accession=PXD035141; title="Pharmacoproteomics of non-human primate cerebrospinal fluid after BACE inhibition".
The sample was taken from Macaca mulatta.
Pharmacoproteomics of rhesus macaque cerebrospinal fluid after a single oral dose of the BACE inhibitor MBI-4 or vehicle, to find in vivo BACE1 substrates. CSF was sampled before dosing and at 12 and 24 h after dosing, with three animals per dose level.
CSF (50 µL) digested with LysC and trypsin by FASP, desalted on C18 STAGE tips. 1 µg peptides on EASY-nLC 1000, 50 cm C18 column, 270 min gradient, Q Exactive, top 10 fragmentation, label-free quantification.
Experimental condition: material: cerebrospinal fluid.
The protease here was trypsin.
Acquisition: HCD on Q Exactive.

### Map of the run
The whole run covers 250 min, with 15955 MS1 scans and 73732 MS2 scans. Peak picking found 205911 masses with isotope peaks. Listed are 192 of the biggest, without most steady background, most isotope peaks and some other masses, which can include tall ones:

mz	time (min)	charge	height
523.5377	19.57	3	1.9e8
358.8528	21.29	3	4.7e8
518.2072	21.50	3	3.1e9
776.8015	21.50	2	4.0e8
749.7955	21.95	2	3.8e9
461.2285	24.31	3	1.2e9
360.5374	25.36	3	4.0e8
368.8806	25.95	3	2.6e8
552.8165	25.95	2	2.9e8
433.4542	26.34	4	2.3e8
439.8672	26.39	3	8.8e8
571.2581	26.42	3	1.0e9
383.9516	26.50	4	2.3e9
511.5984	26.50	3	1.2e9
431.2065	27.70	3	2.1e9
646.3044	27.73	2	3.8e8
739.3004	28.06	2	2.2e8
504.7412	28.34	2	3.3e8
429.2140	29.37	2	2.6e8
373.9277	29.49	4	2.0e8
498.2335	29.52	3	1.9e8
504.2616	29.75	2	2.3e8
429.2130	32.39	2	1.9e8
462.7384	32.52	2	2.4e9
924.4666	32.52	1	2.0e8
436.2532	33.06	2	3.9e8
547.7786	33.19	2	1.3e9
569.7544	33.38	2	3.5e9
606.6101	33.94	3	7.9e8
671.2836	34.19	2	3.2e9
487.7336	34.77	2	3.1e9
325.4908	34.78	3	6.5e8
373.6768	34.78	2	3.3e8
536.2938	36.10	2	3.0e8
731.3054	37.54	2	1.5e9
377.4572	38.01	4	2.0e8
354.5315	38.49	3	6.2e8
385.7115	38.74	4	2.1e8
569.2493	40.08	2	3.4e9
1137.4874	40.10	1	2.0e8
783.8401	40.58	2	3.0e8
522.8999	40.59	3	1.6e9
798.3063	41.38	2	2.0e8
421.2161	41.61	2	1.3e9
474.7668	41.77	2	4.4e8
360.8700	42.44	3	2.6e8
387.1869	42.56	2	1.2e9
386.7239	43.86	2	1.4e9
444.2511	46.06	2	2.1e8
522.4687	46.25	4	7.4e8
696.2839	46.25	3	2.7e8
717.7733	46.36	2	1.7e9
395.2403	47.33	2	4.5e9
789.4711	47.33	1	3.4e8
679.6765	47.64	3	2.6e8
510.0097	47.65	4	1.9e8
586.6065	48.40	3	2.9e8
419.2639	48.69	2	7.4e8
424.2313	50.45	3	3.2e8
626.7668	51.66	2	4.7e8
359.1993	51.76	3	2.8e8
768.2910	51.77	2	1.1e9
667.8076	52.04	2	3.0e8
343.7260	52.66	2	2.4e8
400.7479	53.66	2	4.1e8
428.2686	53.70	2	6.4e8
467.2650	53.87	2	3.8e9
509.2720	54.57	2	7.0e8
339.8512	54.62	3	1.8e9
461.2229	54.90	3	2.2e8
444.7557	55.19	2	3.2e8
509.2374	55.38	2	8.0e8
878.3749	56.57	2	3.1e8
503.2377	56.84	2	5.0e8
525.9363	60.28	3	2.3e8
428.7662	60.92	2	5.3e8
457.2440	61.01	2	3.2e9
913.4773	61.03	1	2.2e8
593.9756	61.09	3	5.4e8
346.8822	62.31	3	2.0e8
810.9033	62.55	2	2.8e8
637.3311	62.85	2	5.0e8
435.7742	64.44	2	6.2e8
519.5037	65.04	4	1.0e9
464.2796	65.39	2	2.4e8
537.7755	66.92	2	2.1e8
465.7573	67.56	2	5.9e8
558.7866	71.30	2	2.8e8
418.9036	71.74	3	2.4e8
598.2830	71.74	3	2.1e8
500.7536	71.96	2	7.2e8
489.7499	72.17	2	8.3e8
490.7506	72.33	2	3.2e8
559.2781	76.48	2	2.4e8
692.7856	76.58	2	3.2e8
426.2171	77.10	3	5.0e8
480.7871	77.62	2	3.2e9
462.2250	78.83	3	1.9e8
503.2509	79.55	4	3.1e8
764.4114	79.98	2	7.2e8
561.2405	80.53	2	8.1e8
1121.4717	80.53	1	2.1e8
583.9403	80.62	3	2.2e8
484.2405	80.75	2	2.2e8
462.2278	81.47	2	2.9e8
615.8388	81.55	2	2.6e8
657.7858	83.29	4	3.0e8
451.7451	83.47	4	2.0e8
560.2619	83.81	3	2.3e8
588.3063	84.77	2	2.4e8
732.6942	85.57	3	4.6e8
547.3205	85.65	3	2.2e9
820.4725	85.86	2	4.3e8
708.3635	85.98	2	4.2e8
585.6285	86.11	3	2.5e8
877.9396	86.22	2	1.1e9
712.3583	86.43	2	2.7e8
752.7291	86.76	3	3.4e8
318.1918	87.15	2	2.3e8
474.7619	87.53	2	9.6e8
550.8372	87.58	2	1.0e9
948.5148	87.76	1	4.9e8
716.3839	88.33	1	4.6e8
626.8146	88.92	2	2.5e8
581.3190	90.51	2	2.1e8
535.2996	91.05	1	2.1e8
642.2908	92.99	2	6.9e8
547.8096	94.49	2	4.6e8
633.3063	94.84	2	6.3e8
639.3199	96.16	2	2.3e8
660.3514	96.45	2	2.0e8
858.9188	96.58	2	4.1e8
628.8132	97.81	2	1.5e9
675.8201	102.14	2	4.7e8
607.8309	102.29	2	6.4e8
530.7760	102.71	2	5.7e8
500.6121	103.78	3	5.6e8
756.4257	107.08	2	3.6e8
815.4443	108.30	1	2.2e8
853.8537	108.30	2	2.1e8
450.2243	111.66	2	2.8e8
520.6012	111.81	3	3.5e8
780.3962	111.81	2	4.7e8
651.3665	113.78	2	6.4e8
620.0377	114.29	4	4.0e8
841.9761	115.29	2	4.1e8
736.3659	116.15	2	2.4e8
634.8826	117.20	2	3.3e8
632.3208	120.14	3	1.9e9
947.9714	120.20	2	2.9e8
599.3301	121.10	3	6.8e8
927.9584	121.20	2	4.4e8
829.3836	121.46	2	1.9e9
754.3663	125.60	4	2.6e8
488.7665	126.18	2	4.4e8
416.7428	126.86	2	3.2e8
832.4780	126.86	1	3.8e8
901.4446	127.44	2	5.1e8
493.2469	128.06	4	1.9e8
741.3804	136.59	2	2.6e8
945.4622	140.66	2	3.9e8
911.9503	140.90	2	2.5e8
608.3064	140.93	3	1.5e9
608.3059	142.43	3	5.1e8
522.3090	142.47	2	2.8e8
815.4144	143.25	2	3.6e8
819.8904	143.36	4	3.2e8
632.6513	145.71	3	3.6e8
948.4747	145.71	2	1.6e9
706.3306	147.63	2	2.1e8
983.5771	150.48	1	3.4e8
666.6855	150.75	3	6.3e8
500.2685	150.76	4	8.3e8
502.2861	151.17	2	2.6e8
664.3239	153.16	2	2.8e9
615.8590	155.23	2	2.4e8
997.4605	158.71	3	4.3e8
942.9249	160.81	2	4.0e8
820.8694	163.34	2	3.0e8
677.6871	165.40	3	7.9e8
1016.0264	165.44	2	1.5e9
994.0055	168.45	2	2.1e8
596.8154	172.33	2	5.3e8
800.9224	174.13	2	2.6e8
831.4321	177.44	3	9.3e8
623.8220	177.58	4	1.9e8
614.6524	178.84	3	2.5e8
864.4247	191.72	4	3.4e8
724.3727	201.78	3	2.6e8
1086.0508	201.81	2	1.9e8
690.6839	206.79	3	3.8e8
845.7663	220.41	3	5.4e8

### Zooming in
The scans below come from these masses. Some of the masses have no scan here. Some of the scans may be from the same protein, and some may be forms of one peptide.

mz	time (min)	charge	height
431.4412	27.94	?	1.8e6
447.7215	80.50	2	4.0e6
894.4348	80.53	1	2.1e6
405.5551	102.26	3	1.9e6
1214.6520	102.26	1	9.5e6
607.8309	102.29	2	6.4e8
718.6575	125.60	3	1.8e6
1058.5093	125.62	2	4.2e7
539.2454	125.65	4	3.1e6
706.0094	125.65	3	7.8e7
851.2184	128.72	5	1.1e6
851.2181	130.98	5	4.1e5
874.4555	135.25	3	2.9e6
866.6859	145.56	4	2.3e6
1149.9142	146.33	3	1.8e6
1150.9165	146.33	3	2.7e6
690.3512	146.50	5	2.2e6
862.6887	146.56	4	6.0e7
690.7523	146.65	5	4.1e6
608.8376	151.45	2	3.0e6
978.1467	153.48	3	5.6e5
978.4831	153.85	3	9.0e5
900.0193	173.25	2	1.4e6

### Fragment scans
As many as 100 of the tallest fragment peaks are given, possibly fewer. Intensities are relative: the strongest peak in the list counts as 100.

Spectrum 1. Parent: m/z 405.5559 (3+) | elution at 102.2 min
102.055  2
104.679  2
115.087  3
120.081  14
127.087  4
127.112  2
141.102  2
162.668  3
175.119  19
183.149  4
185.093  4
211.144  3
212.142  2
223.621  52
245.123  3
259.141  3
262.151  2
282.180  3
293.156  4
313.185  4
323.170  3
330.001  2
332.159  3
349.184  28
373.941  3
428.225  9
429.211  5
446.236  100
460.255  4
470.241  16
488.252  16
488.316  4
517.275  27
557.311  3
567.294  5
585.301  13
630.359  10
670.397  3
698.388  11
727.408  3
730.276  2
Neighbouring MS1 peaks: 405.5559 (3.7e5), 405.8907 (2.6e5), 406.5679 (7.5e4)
Match: GPSVFPLAPSSR
Conf.: almost certain, 99%
Source protein: IGHG1*03 (IGHG1, A0AA48P936)
Annotation: 175.119 = y1, 262.151 = y2, 349.184 = y3, 446.236 = y4, 223.621 = y4++, 517.275 = y5, 259.141 = y5++, 630.359 = y6, 727.408 = y7, 488.252 = b5, 585.301 = b6, 698.388 = b7, 245.123 = y2-NH3, 332.159 = y3-NH3, 428.225 = y4-H2O, 429.211 = y4-NH3, 323.170 = b4-H2O, 470.241 = b5-H2O, 567.294 = b6-H2O, 127.087 = a2, 460.255 = a5, 557.311 = a6, 670.397 = a7, 183.149 = internal PL-CO, 185.093 = internal PS, 211.144 = internal PL, 282.180 = internal PLA, 120.081 = Imm-F

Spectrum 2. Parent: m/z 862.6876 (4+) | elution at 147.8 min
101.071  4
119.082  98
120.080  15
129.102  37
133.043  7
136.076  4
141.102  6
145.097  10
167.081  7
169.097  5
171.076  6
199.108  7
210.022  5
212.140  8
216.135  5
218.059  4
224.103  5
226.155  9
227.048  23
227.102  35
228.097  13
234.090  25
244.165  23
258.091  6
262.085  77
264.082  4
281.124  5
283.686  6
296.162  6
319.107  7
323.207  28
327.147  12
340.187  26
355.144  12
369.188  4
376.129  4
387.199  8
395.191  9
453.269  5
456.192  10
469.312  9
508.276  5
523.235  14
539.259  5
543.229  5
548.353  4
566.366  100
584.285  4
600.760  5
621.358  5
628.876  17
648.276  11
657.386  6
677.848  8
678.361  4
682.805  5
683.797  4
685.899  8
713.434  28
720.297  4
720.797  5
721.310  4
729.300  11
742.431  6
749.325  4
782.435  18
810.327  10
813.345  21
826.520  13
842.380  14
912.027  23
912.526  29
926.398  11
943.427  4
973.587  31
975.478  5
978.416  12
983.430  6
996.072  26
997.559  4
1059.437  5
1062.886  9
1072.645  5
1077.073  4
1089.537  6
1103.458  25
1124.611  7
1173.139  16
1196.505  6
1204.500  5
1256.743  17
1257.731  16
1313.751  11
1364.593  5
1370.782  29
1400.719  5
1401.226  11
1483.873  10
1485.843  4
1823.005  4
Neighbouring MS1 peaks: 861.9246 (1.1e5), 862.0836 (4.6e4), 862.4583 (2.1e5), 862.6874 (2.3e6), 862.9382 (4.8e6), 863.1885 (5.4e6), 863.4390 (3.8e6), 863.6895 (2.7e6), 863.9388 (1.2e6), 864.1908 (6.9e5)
Match: TC[Carbamidomethyl]GGGSKPPTC[Carbamidomethyl]PPC[Carbamidomethyl]PAPELLGGPSVFLFPPKPK
Conf.: almost certain, 99%
Source protein: IGHG1*03 (IGHG1, A0AA48P936)
Annotation: 244.165 = y2, 469.312 = y4, 566.366 = y5, 283.686 = y5++, 713.434 = y6, 826.520 = y7, 973.587 = y8, 1072.645 = y9, 1256.743 = y11, 628.876 = y11++, 1313.751 = y12, 657.386 = y12++, 1370.782 = y13, 685.899 = y13++, 1483.873 = y14, 742.431 = y14++, 912.027 = y17++, 996.072 = y19++, 1124.611 = y21++, 1173.139 = y22++, 782.435 = y22+++, 1400.719 = y26++, 1062.886 = y31+++, 262.085 = b2, 319.107 = b3, 376.129 = b4, 648.276 = b7, 842.380 = b9, 943.427 = b10, 1103.458 = b11, 600.760 = b12++, 729.300 = b14++, 813.345 = b16++, 926.398 = b18++, 129.102 = y1-H2O, 226.155 = y2-H2O, 543.229 = b11-H2O++, 720.297 = b14-H2O++, 234.090 = a2, 141.102 = internal PA-CO, 169.097 = internal PA, 199.108 = internal PT, 216.135 = internal SK, 218.059 = internal C[Carbamidomethyl]G, 227.102 = internal PE, 258.091 = internal C[Carbamidomethyl]P, 296.162 = internal PPT, 323.207 = internal KPP, 340.187 = internal PEL, 355.144 = internal C[Carbamidomethyl]PP, 395.191 = internal PAPE, 453.269 = internal PELL, 456.192 = internal PPTC[Carbamidomethyl], 508.276 = internal PAPEL, 523.235 = internal PPC[Carbamidomethyl]PA, 621.358 = internal PAPELL, 120.080 = Imm-F, 133.043 = Imm-C(cam), 720.797 = b14-H2O++ iso1, 912.526 = y17++ iso1, 1401.226 = y26++ iso1

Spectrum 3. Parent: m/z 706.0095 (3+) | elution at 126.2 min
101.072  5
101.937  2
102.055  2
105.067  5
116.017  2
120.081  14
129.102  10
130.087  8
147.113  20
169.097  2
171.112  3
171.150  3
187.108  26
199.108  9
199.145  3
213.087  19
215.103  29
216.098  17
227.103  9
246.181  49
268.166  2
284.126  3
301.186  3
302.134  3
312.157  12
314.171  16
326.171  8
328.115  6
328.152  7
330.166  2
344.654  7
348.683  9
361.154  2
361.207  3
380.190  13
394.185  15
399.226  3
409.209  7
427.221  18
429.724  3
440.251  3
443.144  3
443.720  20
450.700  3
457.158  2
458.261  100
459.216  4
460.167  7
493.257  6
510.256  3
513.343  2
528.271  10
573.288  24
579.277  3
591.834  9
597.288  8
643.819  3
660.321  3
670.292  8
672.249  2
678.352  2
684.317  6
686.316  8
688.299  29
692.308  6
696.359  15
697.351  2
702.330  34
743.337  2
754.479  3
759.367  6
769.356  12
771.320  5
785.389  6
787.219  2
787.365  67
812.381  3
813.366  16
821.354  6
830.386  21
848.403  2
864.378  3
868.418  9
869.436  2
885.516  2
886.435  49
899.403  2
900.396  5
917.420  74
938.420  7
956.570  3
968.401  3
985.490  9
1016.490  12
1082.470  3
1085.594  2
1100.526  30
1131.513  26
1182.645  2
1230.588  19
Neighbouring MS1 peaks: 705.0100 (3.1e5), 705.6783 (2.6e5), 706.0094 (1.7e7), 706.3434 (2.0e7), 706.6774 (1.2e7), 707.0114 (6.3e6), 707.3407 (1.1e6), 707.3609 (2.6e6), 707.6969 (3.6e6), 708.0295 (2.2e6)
Match: TPEVTC[Carbamidomethyl]VVVDVSQEDPDVK
Conf.: almost certain, 99%
Source protein: IGHG1*03 (IGHG1, A0AA48P936)
Annotation: 147.113 = y1, 246.181 = y2, 361.207 = y3, 458.261 = y4, 573.288 = y5, 702.330 = y6, 830.386 = y7, 917.420 = y8, 459.216 = y8++, 1016.490 = y9, 1131.513 = y10, 1230.588 = y11, 199.108 = b2, 328.152 = b3, 427.221 = b4, 528.271 = b5, 688.299 = b6, 787.365 = b7, 886.435 = b8, 985.490 = b9, 1100.526 = b10, 129.102 = y1-H2O, 130.087 = y1-NH3, 440.251 = y4-H2O, 684.317 = y6-H2O, 812.381 = y7-H2O, 813.366 = y7-NH3, 899.403 = y8-H2O, 900.396 = y8-NH3, 450.700 = y8-NH3++, 409.209 = b4-H2O, 510.256 = b5-H2O, 670.292 = b6-H2O, 769.356 = b7-H2O, 868.418 = b8-H2O, 171.112 = a2, 399.226 = a4, 759.367 = a7, 169.097 = internal VS-H2O, 171.150 = internal VV-CO, 187.108 = internal VS, 199.145 = internal VV, 213.087 = internal DP, 215.103 = internal VD, 216.098 = internal SQ, 227.103 = internal PE, 284.126 = internal DVS-H2O, 302.134 = internal DVS, 312.157 = internal PDV, 314.171 = internal VVD, 326.171 = internal PEV, 328.115 = internal DPD, 330.166 = internal EVT, 361.154 = internal VTC[Carbamidomethyl], 457.158 = internal EDPD, 460.167 = internal SQED, 686.316 = internal PEVTC[Carbamidomethyl]V, 101.072 = Imm-Q, 102.055 = Imm-E

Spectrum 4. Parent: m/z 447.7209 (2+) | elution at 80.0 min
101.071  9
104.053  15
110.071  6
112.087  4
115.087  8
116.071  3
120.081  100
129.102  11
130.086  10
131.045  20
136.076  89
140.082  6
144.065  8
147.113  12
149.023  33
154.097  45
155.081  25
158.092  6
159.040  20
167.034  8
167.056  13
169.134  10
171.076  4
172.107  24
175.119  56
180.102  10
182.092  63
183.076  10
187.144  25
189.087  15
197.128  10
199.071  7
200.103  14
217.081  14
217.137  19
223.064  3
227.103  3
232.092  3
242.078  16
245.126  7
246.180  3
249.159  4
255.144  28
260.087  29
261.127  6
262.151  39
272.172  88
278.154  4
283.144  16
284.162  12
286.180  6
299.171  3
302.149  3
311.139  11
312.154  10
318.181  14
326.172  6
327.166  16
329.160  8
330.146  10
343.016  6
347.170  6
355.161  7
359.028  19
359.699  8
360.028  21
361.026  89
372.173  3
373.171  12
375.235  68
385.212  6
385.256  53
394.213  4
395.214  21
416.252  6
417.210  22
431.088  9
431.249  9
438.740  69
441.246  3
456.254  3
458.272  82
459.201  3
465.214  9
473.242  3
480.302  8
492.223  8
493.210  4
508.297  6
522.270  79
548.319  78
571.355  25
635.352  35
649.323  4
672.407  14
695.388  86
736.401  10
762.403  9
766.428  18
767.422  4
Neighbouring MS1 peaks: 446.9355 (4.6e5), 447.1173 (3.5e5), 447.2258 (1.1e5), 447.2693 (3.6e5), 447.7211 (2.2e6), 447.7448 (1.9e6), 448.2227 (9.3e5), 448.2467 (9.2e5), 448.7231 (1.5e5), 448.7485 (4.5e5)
Match: [Carbamyl]-DTLM[Oxidation]ISR
Conf.: highly likely, 90%
Source protein: IGHG1*03 (IGHG1, A0AA48P936)
Annotation: 175.119 = y1, 262.151 = y2, 375.235 = y3, 522.270 = y4, 635.352 = y5, 318.181 = y5++, 736.401 = y6, 159.040 = b1, 260.087 = b2, 373.171 = b3, 158.092 = y1-NH3, 245.126 = y2-NH3, 458.272 = y4-CH4SO, 571.355 = y5-CH4SO, 286.180 = y5-CH4SO++, 672.407 = y6-CH4SO, 359.699 = y6-H2O++, 242.078 = b2-H2O, 355.161 = b3-H2O, 131.045 = a1, 232.092 = a2, 104.053 = Imm-M, 112.087 = Imm-R-NH3

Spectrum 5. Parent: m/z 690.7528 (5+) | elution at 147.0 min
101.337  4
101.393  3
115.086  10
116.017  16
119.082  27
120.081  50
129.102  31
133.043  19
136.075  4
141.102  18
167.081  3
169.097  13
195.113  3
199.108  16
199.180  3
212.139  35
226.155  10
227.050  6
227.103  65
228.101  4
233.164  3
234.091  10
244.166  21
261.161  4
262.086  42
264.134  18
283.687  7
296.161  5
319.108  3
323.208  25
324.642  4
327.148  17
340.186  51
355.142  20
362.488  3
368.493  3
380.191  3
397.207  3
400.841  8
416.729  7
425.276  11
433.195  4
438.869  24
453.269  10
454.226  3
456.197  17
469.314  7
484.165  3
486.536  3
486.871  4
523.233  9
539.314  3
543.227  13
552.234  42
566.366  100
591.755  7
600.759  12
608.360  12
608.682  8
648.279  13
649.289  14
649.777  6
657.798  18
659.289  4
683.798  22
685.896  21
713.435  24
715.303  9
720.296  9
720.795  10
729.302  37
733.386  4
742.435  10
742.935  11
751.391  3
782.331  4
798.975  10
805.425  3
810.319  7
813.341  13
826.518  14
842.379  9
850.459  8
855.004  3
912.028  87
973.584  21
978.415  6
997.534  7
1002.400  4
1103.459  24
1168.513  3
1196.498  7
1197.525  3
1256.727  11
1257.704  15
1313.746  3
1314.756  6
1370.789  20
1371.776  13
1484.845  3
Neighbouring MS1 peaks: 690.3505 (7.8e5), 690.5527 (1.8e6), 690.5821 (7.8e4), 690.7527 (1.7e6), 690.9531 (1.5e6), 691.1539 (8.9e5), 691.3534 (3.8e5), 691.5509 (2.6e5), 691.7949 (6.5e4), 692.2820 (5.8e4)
Match: TC[Carbamidomethyl]GGGSKPPTC[Carbamidomethyl]PPC[Carbamidomethyl]PAPELLGGPSVFLFPPKPK selected as M+2
Conf.: almost certain, 99%
Source protein: IGHG1*03 (IGHG1, A0AA48P936)
Annotation: 244.166 = y2, 469.314 = y4, 566.366 = y5, 283.687 = y5++, 713.435 = y6, 826.518 = y7, 973.584 = y8, 1256.727 = y11, 1313.746 = y12, 1370.789 = y13, 685.896 = y13++, 742.435 = y14++, 798.975 = y15++, 912.028 = y17++, 608.360 = y17+++, 262.086 = b2, 319.108 = b3, 648.279 = b7, 324.642 = b7++, 842.379 = b9, 1103.459 = b11, 552.234 = b11++, 600.759 = b12++, 649.289 = b13++, 729.302 = b14++, 813.341 = b16++, 129.102 = y1-H2O, 226.155 = y2-H2O, 543.227 = b11-H2O++, 591.755 = b12-H2O++, 720.296 = b14-H2O++, 720.795 = b14-NH3++, 234.091 = a2, 141.102 = internal PA-CO, 169.097 = internal PA, 195.113 = internal PP, 199.108 = internal PT, 227.103 = internal PE, 233.164 = internal FL-CO, 261.161 = internal FL, 296.161 = internal PPT, 323.208 = internal KPP, 340.186 = internal PEL, 355.142 = internal C[Carbamidomethyl]PP, 453.269 = internal PELL, 523.233 = internal PPC[Carbamidomethyl]PA, 120.081 = Imm-F, 133.043 = Imm-C(cam), 742.935 = y14++ iso1, 1314.756 = y12 iso1

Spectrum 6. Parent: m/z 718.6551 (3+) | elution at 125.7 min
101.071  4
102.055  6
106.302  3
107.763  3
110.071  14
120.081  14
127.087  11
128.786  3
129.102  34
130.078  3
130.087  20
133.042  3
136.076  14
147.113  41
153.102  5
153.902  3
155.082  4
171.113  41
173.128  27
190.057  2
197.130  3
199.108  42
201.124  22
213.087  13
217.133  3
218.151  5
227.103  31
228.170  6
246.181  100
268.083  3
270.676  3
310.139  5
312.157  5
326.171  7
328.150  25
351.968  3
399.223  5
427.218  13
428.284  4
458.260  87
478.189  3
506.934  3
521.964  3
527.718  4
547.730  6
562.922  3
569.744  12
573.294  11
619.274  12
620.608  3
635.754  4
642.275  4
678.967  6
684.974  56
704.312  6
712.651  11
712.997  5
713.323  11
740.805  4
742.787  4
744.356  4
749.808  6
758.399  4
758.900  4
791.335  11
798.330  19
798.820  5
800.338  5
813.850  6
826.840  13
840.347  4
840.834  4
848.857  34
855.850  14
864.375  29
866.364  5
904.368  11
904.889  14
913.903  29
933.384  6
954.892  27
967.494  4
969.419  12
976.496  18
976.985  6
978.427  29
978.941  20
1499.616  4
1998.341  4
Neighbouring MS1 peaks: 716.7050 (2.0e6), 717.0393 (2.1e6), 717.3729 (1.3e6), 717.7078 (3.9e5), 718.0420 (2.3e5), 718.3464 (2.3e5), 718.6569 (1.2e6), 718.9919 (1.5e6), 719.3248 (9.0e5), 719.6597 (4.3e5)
Relative to scan 3, the neutral mass is about 37.94 Da heavier. Recurring here: scan 3's b2, b3, b4, y1, y2 and y4. Moved by the same mass, divided by the ion's charge: that scan's y8++ to 478.189.
Match: TPEVTC[Carbamidomethyl]VVVDVSQEDPDVK plus a calcium ion in place of two protons (+37.947 Da), site not determined
Conf.: highly likely, 90%
Source protein: IGHG1*03 (IGHG1, A0AA48P936)
Annotation: 147.113 = y1, 246.181 = y2, 458.260 = y4, 478.189 = y8++, 527.718 = y9++, 813.850 = y14++, 864.375 = y15++, 913.903 = y16++, 978.427 = y17++, 684.974 = y18+++, 199.108 = b2, 328.150 = b3, 427.218 = b4, 129.102 = y1-H2O, 130.087 = y1-NH3, 228.170 = y2-H2O, 969.419 = y17-H2O++, 310.139 = b3-H2O, 967.494 = b9-H2O, 171.113 = a2, 399.223 = a4, 712.651 = precursor-H2O+++, 173.128 = internal VT-CO, 201.124 = internal VT, 213.087 = internal DP, 227.103 = internal PE, 312.157 = internal PDV, 326.171 = internal PEV, 101.071 = Imm-Q, 102.055 = Imm-E, 133.042 = Imm-C(cam)

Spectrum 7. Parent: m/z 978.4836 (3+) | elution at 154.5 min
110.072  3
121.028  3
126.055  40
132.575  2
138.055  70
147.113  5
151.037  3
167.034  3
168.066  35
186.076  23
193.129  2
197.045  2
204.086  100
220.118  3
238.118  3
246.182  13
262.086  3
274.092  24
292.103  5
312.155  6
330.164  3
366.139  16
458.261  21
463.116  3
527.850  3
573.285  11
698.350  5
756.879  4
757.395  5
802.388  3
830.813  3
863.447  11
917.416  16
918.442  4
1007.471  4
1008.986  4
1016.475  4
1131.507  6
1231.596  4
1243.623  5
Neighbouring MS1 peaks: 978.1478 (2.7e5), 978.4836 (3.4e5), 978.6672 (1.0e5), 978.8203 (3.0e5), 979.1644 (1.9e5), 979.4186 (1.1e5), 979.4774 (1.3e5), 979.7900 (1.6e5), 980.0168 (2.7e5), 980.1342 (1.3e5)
Match: DTLMISRTPEVTC[Carbamidomethyl]VVVDVSQEDPDVK selected as M+1
Conf.: highly likely, 90%
Source protein: IGHG1*03 (IGHG1, A0AA48P936)
Annotation: 147.113 = y1, 246.182 = y2, 458.261 = y4, 573.285 = y5, 917.416 = y8, 1016.475 = y9, 1131.507 = y10, 330.164 = b3, 1243.623 = b11, 802.388 = b14++, 312.155 = b3-H2O

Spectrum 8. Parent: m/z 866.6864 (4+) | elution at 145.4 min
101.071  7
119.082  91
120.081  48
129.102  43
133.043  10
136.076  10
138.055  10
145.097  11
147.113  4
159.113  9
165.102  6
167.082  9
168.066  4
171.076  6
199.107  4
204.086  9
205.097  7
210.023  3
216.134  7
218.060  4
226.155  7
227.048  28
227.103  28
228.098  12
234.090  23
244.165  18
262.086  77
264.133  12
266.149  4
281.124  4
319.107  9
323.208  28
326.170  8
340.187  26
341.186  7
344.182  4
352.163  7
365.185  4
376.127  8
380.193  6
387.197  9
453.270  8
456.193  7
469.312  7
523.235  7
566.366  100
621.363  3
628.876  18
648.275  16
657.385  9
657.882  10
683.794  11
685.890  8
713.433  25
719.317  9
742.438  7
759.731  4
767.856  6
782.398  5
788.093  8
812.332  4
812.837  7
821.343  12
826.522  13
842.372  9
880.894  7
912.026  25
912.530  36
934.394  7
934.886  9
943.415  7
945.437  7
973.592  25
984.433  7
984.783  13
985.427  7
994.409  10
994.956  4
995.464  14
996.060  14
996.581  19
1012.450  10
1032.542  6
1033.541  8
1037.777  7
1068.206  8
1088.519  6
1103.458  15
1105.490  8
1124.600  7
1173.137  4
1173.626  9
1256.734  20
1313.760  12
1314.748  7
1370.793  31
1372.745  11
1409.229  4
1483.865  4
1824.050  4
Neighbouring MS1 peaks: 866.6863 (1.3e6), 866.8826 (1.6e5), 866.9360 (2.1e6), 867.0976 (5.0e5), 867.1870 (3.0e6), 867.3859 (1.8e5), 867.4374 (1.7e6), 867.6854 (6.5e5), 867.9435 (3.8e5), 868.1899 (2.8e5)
Against scan 2, the neutral mass is about 16.00 Da heavier. The peaks in common include that scan's y12++, y13, y13++, y14, y14++, y17++, y19++ and y21++. Moved by the same mass, divided by the ion's charge: that scan's b16++ to 821.343, b18++ to 934.394, y31+++ to 1068.206.
Match: TC[Carbamidomethyl]GGGSKPPTC[Carbamidomethyl]P[Oxidation]PC[Carbamidomethyl]PAPELLGGPSVFLFPPKPK
Conf.: about even, 55%
Competing matches: TC[Carbamidomethyl]GGGSKPPTC[Carbamidomethyl]PP[Oxidation]C[Carbamidomethyl]PAPELLGGPSVFLFPPKPK [less likely, 15%]
Source protein: IGHG1*03 (IGHG1, A0AA48P936), if the peptide is right
Annotation, assuming the first: 147.113 = y1, 244.165 = y2, 469.312 = y4, 566.366 = y5, 713.433 = y6, 826.522 = y7, 973.592 = y8, 1256.734 = y11, 628.876 = y11++, 1313.760 = y12, 657.385 = y12++, 1370.793 = y13, 685.890 = y13++, 1483.865 = y14, 742.438 = y14++, 912.026 = y17++, 996.060 = y19++, 1124.600 = y21++, 1068.206 = y31+++, 262.086 = b2, 319.107 = b3, 376.127 = b4, 648.275 = b7, 842.372 = b9, 1103.458 = b11, 821.343 = b16++, 934.394 = b18++, 129.102 = y1-H2O, 226.155 = y2-H2O, 812.332 = b16-H2O++, 812.837 = b16-NH3++, 234.090 = a2, 199.107 = internal PT, 216.134 = internal SK, 218.060 = internal C[Carbamidomethyl]G, 227.103 = internal PE, 266.149 = internal PAP, 323.208 = internal KPP, 340.187 = internal PEL, 453.270 = internal PELL, 456.193 = internal PPTC[Carbamidomethyl], 523.235 = internal PC[Carbamidomethyl]PAP, 621.363 = internal PAPELL, 120.081 = Imm-F, 133.043 = Imm-C(cam), 657.882 = y12++ iso1, 912.530 = y17++ iso1

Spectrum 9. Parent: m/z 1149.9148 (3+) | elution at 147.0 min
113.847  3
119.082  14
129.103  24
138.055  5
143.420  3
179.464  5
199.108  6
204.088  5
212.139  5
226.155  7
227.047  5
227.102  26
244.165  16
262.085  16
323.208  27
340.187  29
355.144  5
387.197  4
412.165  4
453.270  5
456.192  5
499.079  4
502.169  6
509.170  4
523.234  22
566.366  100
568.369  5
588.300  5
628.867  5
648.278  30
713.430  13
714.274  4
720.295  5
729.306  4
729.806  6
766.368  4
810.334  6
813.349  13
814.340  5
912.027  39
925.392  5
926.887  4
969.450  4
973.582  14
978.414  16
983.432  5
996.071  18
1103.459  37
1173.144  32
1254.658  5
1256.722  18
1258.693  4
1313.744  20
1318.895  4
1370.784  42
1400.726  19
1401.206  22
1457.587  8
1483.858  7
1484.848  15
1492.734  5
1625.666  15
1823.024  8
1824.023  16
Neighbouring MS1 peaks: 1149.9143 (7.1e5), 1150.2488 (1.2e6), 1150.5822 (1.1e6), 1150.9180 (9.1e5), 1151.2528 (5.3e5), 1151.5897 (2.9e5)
The same neutral mass as scan 2, at another charge. Shared peaks include that scan's y11++, y12, y13, y14, y17++, y19++, y22++ and y26++.
Match: TC[Carbamidomethyl]GGGSKPPTC[Carbamidomethyl]PPC[Carbamidomethyl]PAPELLGGPSVFLFPPKPK
Conf.: highly likely, 90%
Source protein: IGHG1*03 (IGHG1, A0AA48P936)
Annotation: 244.165 = y2, 566.366 = y5, 713.430 = y6, 973.582 = y8, 1256.722 = y11, 628.867 = y11++, 1313.744 = y12, 1370.784 = y13, 1483.858 = y14, 1823.024 = y17, 912.027 = y17++, 996.071 = y19++, 1173.144 = y22++, 1400.726 = y26++, 262.085 = b2, 648.278 = b7, 1103.459 = b11, 1457.587 = b14, 729.306 = b14++, 1625.666 = b16, 813.349 = b16++, 129.103 = y1-H2O, 226.155 = y2-H2O, 502.169 = b6-H2O, 720.295 = b14-H2O++, 199.108 = internal PT, 227.102 = internal PE, 323.208 = internal KPP, 340.187 = internal PEL, 355.144 = internal C[Carbamidomethyl]PP, 453.270 = internal PELL, 456.192 = internal PPTC[Carbamidomethyl], 523.234 = internal PPC[Carbamidomethyl]PA, 729.806 = b14++ iso1, 1824.023 = y17 iso1

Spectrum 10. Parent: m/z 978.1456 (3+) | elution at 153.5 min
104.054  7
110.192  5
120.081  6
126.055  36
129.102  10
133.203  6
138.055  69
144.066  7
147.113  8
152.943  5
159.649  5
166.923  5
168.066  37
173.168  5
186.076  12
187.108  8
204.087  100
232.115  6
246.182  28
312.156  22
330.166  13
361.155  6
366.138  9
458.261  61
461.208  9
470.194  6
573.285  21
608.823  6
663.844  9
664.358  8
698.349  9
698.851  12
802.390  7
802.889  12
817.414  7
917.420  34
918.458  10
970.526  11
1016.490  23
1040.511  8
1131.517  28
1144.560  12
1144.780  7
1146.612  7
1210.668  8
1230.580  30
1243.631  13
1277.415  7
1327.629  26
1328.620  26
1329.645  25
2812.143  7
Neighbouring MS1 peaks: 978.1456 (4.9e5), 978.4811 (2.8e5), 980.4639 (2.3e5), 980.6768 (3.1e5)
Against scan 3, this peptide measures about 816.41 Da heavier. Shared peaks include scan 3's y1, y2, y4, y5, y8, y9, y10 and y11. Shifted by that mass: that scan's b3 to 1144.560 (b10 here), b4 to 1243.631 (b11 here).
Match: DTLMISRTPEVTC[Carbamidomethyl]VVVDVSQEDPDVK
Conf.: almost certain, 99%
Source protein: IGHG1*03 (IGHG1, A0AA48P936)
Annotation: 147.113 = y1, 246.182 = y2, 458.261 = y4, 573.285 = y5, 917.420 = y8, 1016.490 = y9, 1131.517 = y10, 1230.580 = y11, 1329.645 = y12, 330.166 = b3, 461.208 = b4, 817.414 = b7, 918.458 = b8, 1144.560 = b10, 1243.631 = b11, 802.390 = b14++, 129.102 = y1-H2O, 312.156 = b3-H2O, 663.844 = b12-H2O++, 187.108 = internal VS, 361.155 = internal VTC[Carbamidomethyl], 104.054 = Imm-M, 802.889 = b14++ iso1

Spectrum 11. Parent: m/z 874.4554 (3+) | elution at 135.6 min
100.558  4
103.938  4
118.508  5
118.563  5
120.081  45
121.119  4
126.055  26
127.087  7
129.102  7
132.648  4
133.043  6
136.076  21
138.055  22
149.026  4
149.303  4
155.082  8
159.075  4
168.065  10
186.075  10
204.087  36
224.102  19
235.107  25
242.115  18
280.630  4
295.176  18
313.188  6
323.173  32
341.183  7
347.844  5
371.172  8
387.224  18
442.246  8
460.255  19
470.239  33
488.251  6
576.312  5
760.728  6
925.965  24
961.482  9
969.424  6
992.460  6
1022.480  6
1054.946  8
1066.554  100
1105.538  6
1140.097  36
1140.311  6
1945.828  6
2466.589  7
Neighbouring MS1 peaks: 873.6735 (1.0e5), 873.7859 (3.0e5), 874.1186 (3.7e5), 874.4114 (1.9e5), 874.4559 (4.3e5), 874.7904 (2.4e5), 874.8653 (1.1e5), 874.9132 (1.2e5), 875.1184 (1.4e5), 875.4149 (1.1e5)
Match: GPSVFPLAPSSRSTSESTAALGC[Carbamidomethyl]LVK selected as M+2
Conf.: highly likely, 90%
Source protein: IGHG1*03 (IGHG1, A0AA48P936)
Annotation: 576.312 = y5, 925.965 = y18++, 961.482 = y19++, 1066.554 = y21++, 1140.097 = y22++, 155.082 = b2, 242.115 = b3, 341.183 = b4, 488.251 = b5, 129.102 = y1-H2O, 224.102 = b3-H2O, 323.173 = b4-H2O, 470.239 = b5-H2O, 127.087 = a2, 313.188 = a4, 460.255 = a5, 120.081 = Imm-F, 133.043 = Imm-C(cam)

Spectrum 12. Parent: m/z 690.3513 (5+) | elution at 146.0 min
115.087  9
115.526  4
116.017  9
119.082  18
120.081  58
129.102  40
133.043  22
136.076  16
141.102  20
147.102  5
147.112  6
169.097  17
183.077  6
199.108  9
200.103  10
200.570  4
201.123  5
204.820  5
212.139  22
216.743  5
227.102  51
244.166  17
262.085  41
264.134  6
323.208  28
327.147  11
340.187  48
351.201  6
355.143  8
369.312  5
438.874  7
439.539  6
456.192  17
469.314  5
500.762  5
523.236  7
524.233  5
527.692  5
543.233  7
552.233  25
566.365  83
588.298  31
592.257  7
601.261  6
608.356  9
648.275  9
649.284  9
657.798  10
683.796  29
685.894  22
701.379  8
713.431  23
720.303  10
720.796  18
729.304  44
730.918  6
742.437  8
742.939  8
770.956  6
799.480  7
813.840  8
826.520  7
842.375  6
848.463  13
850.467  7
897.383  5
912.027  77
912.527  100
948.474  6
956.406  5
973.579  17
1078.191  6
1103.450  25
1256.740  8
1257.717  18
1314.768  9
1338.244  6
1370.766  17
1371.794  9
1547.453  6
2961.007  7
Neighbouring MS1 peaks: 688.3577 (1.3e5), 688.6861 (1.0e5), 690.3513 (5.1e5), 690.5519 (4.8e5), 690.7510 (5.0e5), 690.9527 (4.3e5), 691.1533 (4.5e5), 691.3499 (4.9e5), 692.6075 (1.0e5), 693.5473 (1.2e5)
Same neutral mass as scan 2, at another charge, but 2 min earlier. Shared peaks include that scan's y6, y7, y8, y11, y13, y13++, y14++ and y17++.
Match: TC[Carbamidomethyl]GGGSKPPTC[Carbamidomethyl]PPC[Carbamidomethyl]PAPELLGGPSVFLFPPKPK
Conf.: almost certain, 99%
Source protein: IGHG1*03 (IGHG1, A0AA48P936)
Annotation: 147.112 = y1, 244.166 = y2, 469.314 = y4, 566.365 = y5, 713.431 = y6, 826.520 = y7, 973.579 = y8, 1256.740 = y11, 1370.766 = y13, 685.894 = y13++, 742.437 = y14++, 912.027 = y17++, 608.356 = y17+++, 262.085 = b2, 648.275 = b7, 842.375 = b9, 1103.450 = b11, 552.233 = b11++, 649.284 = b13++, 729.304 = b14++, 129.102 = y1-H2O, 543.233 = b11-H2O++, 720.303 = b14-H2O++, 720.796 = b14-NH3++, 141.102 = internal PA-CO, 169.097 = internal PA, 199.108 = internal PT, 227.102 = internal PE, 323.208 = internal KPP, 340.187 = internal PEL, 355.143 = internal C[Carbamidomethyl]PP, 456.192 = internal PPTC[Carbamidomethyl], 523.236 = internal PPC[Carbamidomethyl]PA, 120.081 = Imm-F, 133.043 = Imm-C(cam), 742.939 = y14++ iso1, 912.527 = y17++ iso1

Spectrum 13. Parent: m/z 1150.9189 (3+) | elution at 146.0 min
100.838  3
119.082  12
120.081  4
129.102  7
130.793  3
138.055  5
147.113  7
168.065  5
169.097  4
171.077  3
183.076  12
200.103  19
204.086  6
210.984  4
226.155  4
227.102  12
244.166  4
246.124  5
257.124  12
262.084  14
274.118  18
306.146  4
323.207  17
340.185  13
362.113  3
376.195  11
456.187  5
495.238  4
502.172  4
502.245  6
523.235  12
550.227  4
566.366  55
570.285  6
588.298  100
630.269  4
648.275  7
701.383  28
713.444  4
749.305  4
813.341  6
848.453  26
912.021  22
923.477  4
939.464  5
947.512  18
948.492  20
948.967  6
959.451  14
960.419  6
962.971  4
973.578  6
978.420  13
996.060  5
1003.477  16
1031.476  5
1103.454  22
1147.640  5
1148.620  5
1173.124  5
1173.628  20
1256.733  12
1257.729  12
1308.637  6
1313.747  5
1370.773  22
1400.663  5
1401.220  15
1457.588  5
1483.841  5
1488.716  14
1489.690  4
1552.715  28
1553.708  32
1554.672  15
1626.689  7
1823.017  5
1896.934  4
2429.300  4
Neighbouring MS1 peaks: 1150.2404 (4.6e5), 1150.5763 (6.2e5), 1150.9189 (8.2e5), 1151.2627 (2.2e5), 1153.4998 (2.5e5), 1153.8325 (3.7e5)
Match: TC[Carbamidomethyl]GGGSKPPTC[Carbamidomethyl]PPC[Carbamidomethyl]PAPELLGGPSVFLFPPKPK selected as M+3
Conf.: highly likely, 90%
Source protein: IGHG1*03 (IGHG1, A0AA48P936)
Annotation: 147.113 = y1, 244.166 = y2, 566.366 = y5, 713.444 = y6, 973.578 = y8, 1256.733 = y11, 1313.747 = y12, 1370.773 = y13, 1483.841 = y14, 1823.017 = y17, 912.021 = y17++, 996.060 = y19++, 1173.124 = y22++, 262.084 = b2, 648.275 = b7, 1103.454 = b11, 1457.588 = b14, 1554.672 = b15, 813.341 = b16++, 129.102 = y1-H2O, 226.155 = y2-H2O, 502.172 = b6-H2O, 630.269 = b7-H2O, 323.207 = internal KPP, 340.185 = internal PEL, 456.187 = internal PPTC[Carbamidomethyl], 120.081 = Imm-F, 1173.628 = y22++ iso1, 1257.729 = y11 iso1

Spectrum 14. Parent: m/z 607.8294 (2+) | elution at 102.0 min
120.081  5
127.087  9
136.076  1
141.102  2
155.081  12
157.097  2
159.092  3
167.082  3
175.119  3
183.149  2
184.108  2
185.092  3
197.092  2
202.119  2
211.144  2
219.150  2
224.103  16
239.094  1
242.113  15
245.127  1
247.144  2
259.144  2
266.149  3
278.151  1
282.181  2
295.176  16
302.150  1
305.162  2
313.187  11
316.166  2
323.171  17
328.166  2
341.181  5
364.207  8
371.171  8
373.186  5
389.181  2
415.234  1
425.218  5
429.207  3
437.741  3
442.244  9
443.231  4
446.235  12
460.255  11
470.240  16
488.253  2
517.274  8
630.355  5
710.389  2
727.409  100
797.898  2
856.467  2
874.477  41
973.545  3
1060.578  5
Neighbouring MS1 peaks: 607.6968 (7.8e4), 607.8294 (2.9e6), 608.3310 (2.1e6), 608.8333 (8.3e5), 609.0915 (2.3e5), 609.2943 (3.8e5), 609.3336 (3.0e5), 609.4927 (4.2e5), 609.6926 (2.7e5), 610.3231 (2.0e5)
Same neutral mass as scan 1, in a different charge state and at about the same time. Shared peaks include that scan's b5, y1, y4, y5, y6 and y7.
Match: GPSVFPLAPSSR
Conf.: almost certain, 99%
Source protein: IGHG1*03 (IGHG1, A0AA48P936)
Annotation: 175.119 = y1, 446.235 = y4, 517.274 = y5, 630.355 = y6, 727.409 = y7, 364.207 = y7++, 874.477 = y8, 437.741 = y8++, 973.545 = y9, 1060.578 = y10, 155.081 = b2, 242.113 = b3, 341.181 = b4, 488.253 = b5, 245.127 = y2-NH3, 429.207 = y4-NH3, 710.389 = y7-NH3, 856.467 = y8-H2O, 224.103 = b3-H2O, 323.171 = b4-H2O, 470.240 = b5-H2O, 127.087 = a2, 313.187 = a4, 460.255 = a5, 157.097 = internal PS-CO, 167.082 = internal PS-H2O, 183.149 = internal PL-CO, 185.092 = internal PS, 211.144 = internal PL, 219.150 = internal VF-CO, 247.144 = internal VF, 282.181 = internal PLA, 120.081 = Imm-F

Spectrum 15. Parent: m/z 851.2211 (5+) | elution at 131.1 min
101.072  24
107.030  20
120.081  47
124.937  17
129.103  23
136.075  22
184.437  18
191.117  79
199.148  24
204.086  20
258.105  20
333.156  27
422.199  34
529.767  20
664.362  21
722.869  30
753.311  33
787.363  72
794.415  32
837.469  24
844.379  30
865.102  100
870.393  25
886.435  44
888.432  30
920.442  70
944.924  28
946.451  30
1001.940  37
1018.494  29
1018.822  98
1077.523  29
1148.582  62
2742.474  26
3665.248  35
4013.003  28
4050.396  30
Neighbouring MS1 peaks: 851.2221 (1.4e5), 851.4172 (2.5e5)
Match: TPEVTC[Carbamidomethyl]VVVDVSQEDPDVKFNWYVNGAEVHHAQTKPR selected as M+1
Conf.: about even, 60%
Source protein: IGHG1*03 (IGHG1, A0AA48P936), if the peptide is right
Annotation: 837.469 = y7, 722.869 = y13++, 1077.523 = y18++, 794.415 = y20+++, 865.102 = y22+++, 946.451 = y24+++, 787.363 = b7, 886.435 = b8, 258.105 = internal GAE, 101.072 = Imm-Q, 120.081 = Imm-F, 136.075 = Imm-Y

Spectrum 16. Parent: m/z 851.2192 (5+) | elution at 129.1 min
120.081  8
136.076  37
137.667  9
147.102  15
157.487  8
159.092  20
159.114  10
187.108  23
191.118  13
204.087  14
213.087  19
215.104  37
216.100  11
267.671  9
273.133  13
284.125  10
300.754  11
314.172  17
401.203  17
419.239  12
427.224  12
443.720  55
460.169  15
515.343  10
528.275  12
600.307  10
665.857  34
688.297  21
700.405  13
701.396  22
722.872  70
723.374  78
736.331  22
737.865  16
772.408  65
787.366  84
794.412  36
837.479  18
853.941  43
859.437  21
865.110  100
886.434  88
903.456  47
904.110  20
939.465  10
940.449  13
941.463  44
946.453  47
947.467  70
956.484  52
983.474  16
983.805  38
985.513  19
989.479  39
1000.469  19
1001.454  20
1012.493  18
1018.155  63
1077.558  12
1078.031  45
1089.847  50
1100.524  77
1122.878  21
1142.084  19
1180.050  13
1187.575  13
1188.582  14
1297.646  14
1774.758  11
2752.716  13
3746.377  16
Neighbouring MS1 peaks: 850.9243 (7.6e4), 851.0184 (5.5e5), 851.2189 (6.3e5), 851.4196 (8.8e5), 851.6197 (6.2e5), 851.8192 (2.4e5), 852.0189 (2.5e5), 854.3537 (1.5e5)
Compared with scan 3, this peptide measures about 2136.05 Da heavier. Recurring here: that scan's b4, b5, b6, b7, b8 and b10.
Match: TPEVTC[Carbamidomethyl]VVVDVSQEDPDVKFN[Deamidated]WYVNGAEVHHAQTKPR
Conf.: more likely than not, 80%
Source protein: IGHG1*03 (IGHG1, A0AA48P936), if the peptide is right
Annotation: 700.405 = y6, 837.479 = y7, 419.239 = y7++, 665.857 = y12++, 722.872 = y13++, 772.408 = y14++, 853.941 = y15++, 1078.031 = y18++, 1142.084 = y19++, 1297.646 = y22++, 989.479 = y25+++, 1089.847 = y28+++, 1122.878 = y29+++, 427.224 = b4, 528.275 = b5, 688.297 = b6, 787.366 = b7, 886.434 = b8, 985.513 = b9, 1100.524 = b10, 159.114 = internal VS-CO, 187.108 = internal VS, 213.087 = internal DP, 215.104 = internal VD, 216.100 = internal SQ, 314.172 = internal VVD, 401.203 = internal VDVS, 460.169 = internal SQED, 120.081 = Imm-F, 136.076 = Imm-Y, 159.092 = Imm-W, 723.374 = y13++ iso1

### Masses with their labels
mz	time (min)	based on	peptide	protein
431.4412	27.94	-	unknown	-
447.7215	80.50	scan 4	[Carbamyl]-DTLM[Oxidation]ISR	IGHG1
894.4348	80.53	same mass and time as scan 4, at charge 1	[Carbamyl]-DTLM[Oxidation]ISR	IGHG1
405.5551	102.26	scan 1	GPSVFPLAPSSR	IGHG1
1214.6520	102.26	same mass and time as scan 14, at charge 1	GPSVFPLAPSSR	IGHG1
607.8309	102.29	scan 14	GPSVFPLAPSSR	IGHG1
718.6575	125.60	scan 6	TPEVTC[Carbamidomethyl]VVVDVSQEDPDVK with a calcium ion in place of two protons (+37.947 Da) (unlocalised)	IGHG1
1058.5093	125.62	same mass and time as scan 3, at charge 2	TPEVTC[Carbamidomethyl]VVVDVSQEDPDVK	IGHG1
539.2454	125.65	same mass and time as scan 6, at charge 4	TPEVTC[Carbamidomethyl]VVVDVSQEDPDVK, carrying a calcium ion in place of two protons (+37.947 Da) at an undetermined site	IGHG1
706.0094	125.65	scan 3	TPEVTC[Carbamidomethyl]VVVDVSQEDPDVK	IGHG1
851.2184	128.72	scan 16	TPEVTC[Carbamidomethyl]VVVDVSQEDPDVKFN[Deamidated]WYVNGAEVHHAQTKPR (uncertain)	IGHG1, if the peptide is right
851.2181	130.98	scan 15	TPEVTC[Carbamidomethyl]VVVDVSQEDPDVKFNWYVNGAEVHHAQTKPR selected as M+1 (uncertain)	IGHG1, if the peptide is right
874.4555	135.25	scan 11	GPSVFPLAPSSRSTSESTAALGC[Carbamidomethyl]LVK selected as M+2	IGHG1
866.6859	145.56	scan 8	TC[Carbamidomethyl]GGGSKPPTC[Carbamidomethyl]P[Oxidation]PC[Carbamidomethyl]PAPELLGGPSVFLFPPKPK (uncertain)	IGHG1, if the peptide is right
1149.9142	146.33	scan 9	TC[Carbamidomethyl]GGGSKPPTC[Carbamidomethyl]PPC[Carbamidomethyl]PAPELLGGPSVFLFPPKPK	IGHG1
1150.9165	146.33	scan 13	TC[Carbamidomethyl]GGGSKPPTC[Carbamidomethyl]PPC[Carbamidomethyl]PAPELLGGPSVFLFPPKPK selected as M+3	IGHG1
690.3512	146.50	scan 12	TC[Carbamidomethyl]GGGSKPPTC[Carbamidomethyl]PPC[Carbamidomethyl]PAPELLGGPSVFLFPPKPK	IGHG1
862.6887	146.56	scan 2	TC[Carbamidomethyl]GGGSKPPTC[Carbamidomethyl]PPC[Carbamidomethyl]PAPELLGGPSVFLFPPKPK	IGHG1
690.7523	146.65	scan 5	TC[Carbamidomethyl]GGGSKPPTC[Carbamidomethyl]PPC[Carbamidomethyl]PAPELLGGPSVFLFPPKPK selected as M+2	IGHG1
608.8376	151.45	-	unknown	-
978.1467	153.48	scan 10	DTLMISRTPEVTC[Carbamidomethyl]VVVDVSQEDPDVK	IGHG1
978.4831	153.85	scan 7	DTLMISRTPEVTC[Carbamidomethyl]VVVDVSQEDPDVK selected as M+1	IGHG1
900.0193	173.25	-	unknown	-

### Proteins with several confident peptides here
- Scans 1, 2, 3, 4, 5, 6, 7, 9, 10, 11, 12, 13 and 14: 6 peptides of IGHG1*03 (IGHG1, A0AA48P936). These scans cover residues 4-29 and 101-159 of its 332 residues. Scans 8, 15 and 16 may belong here too.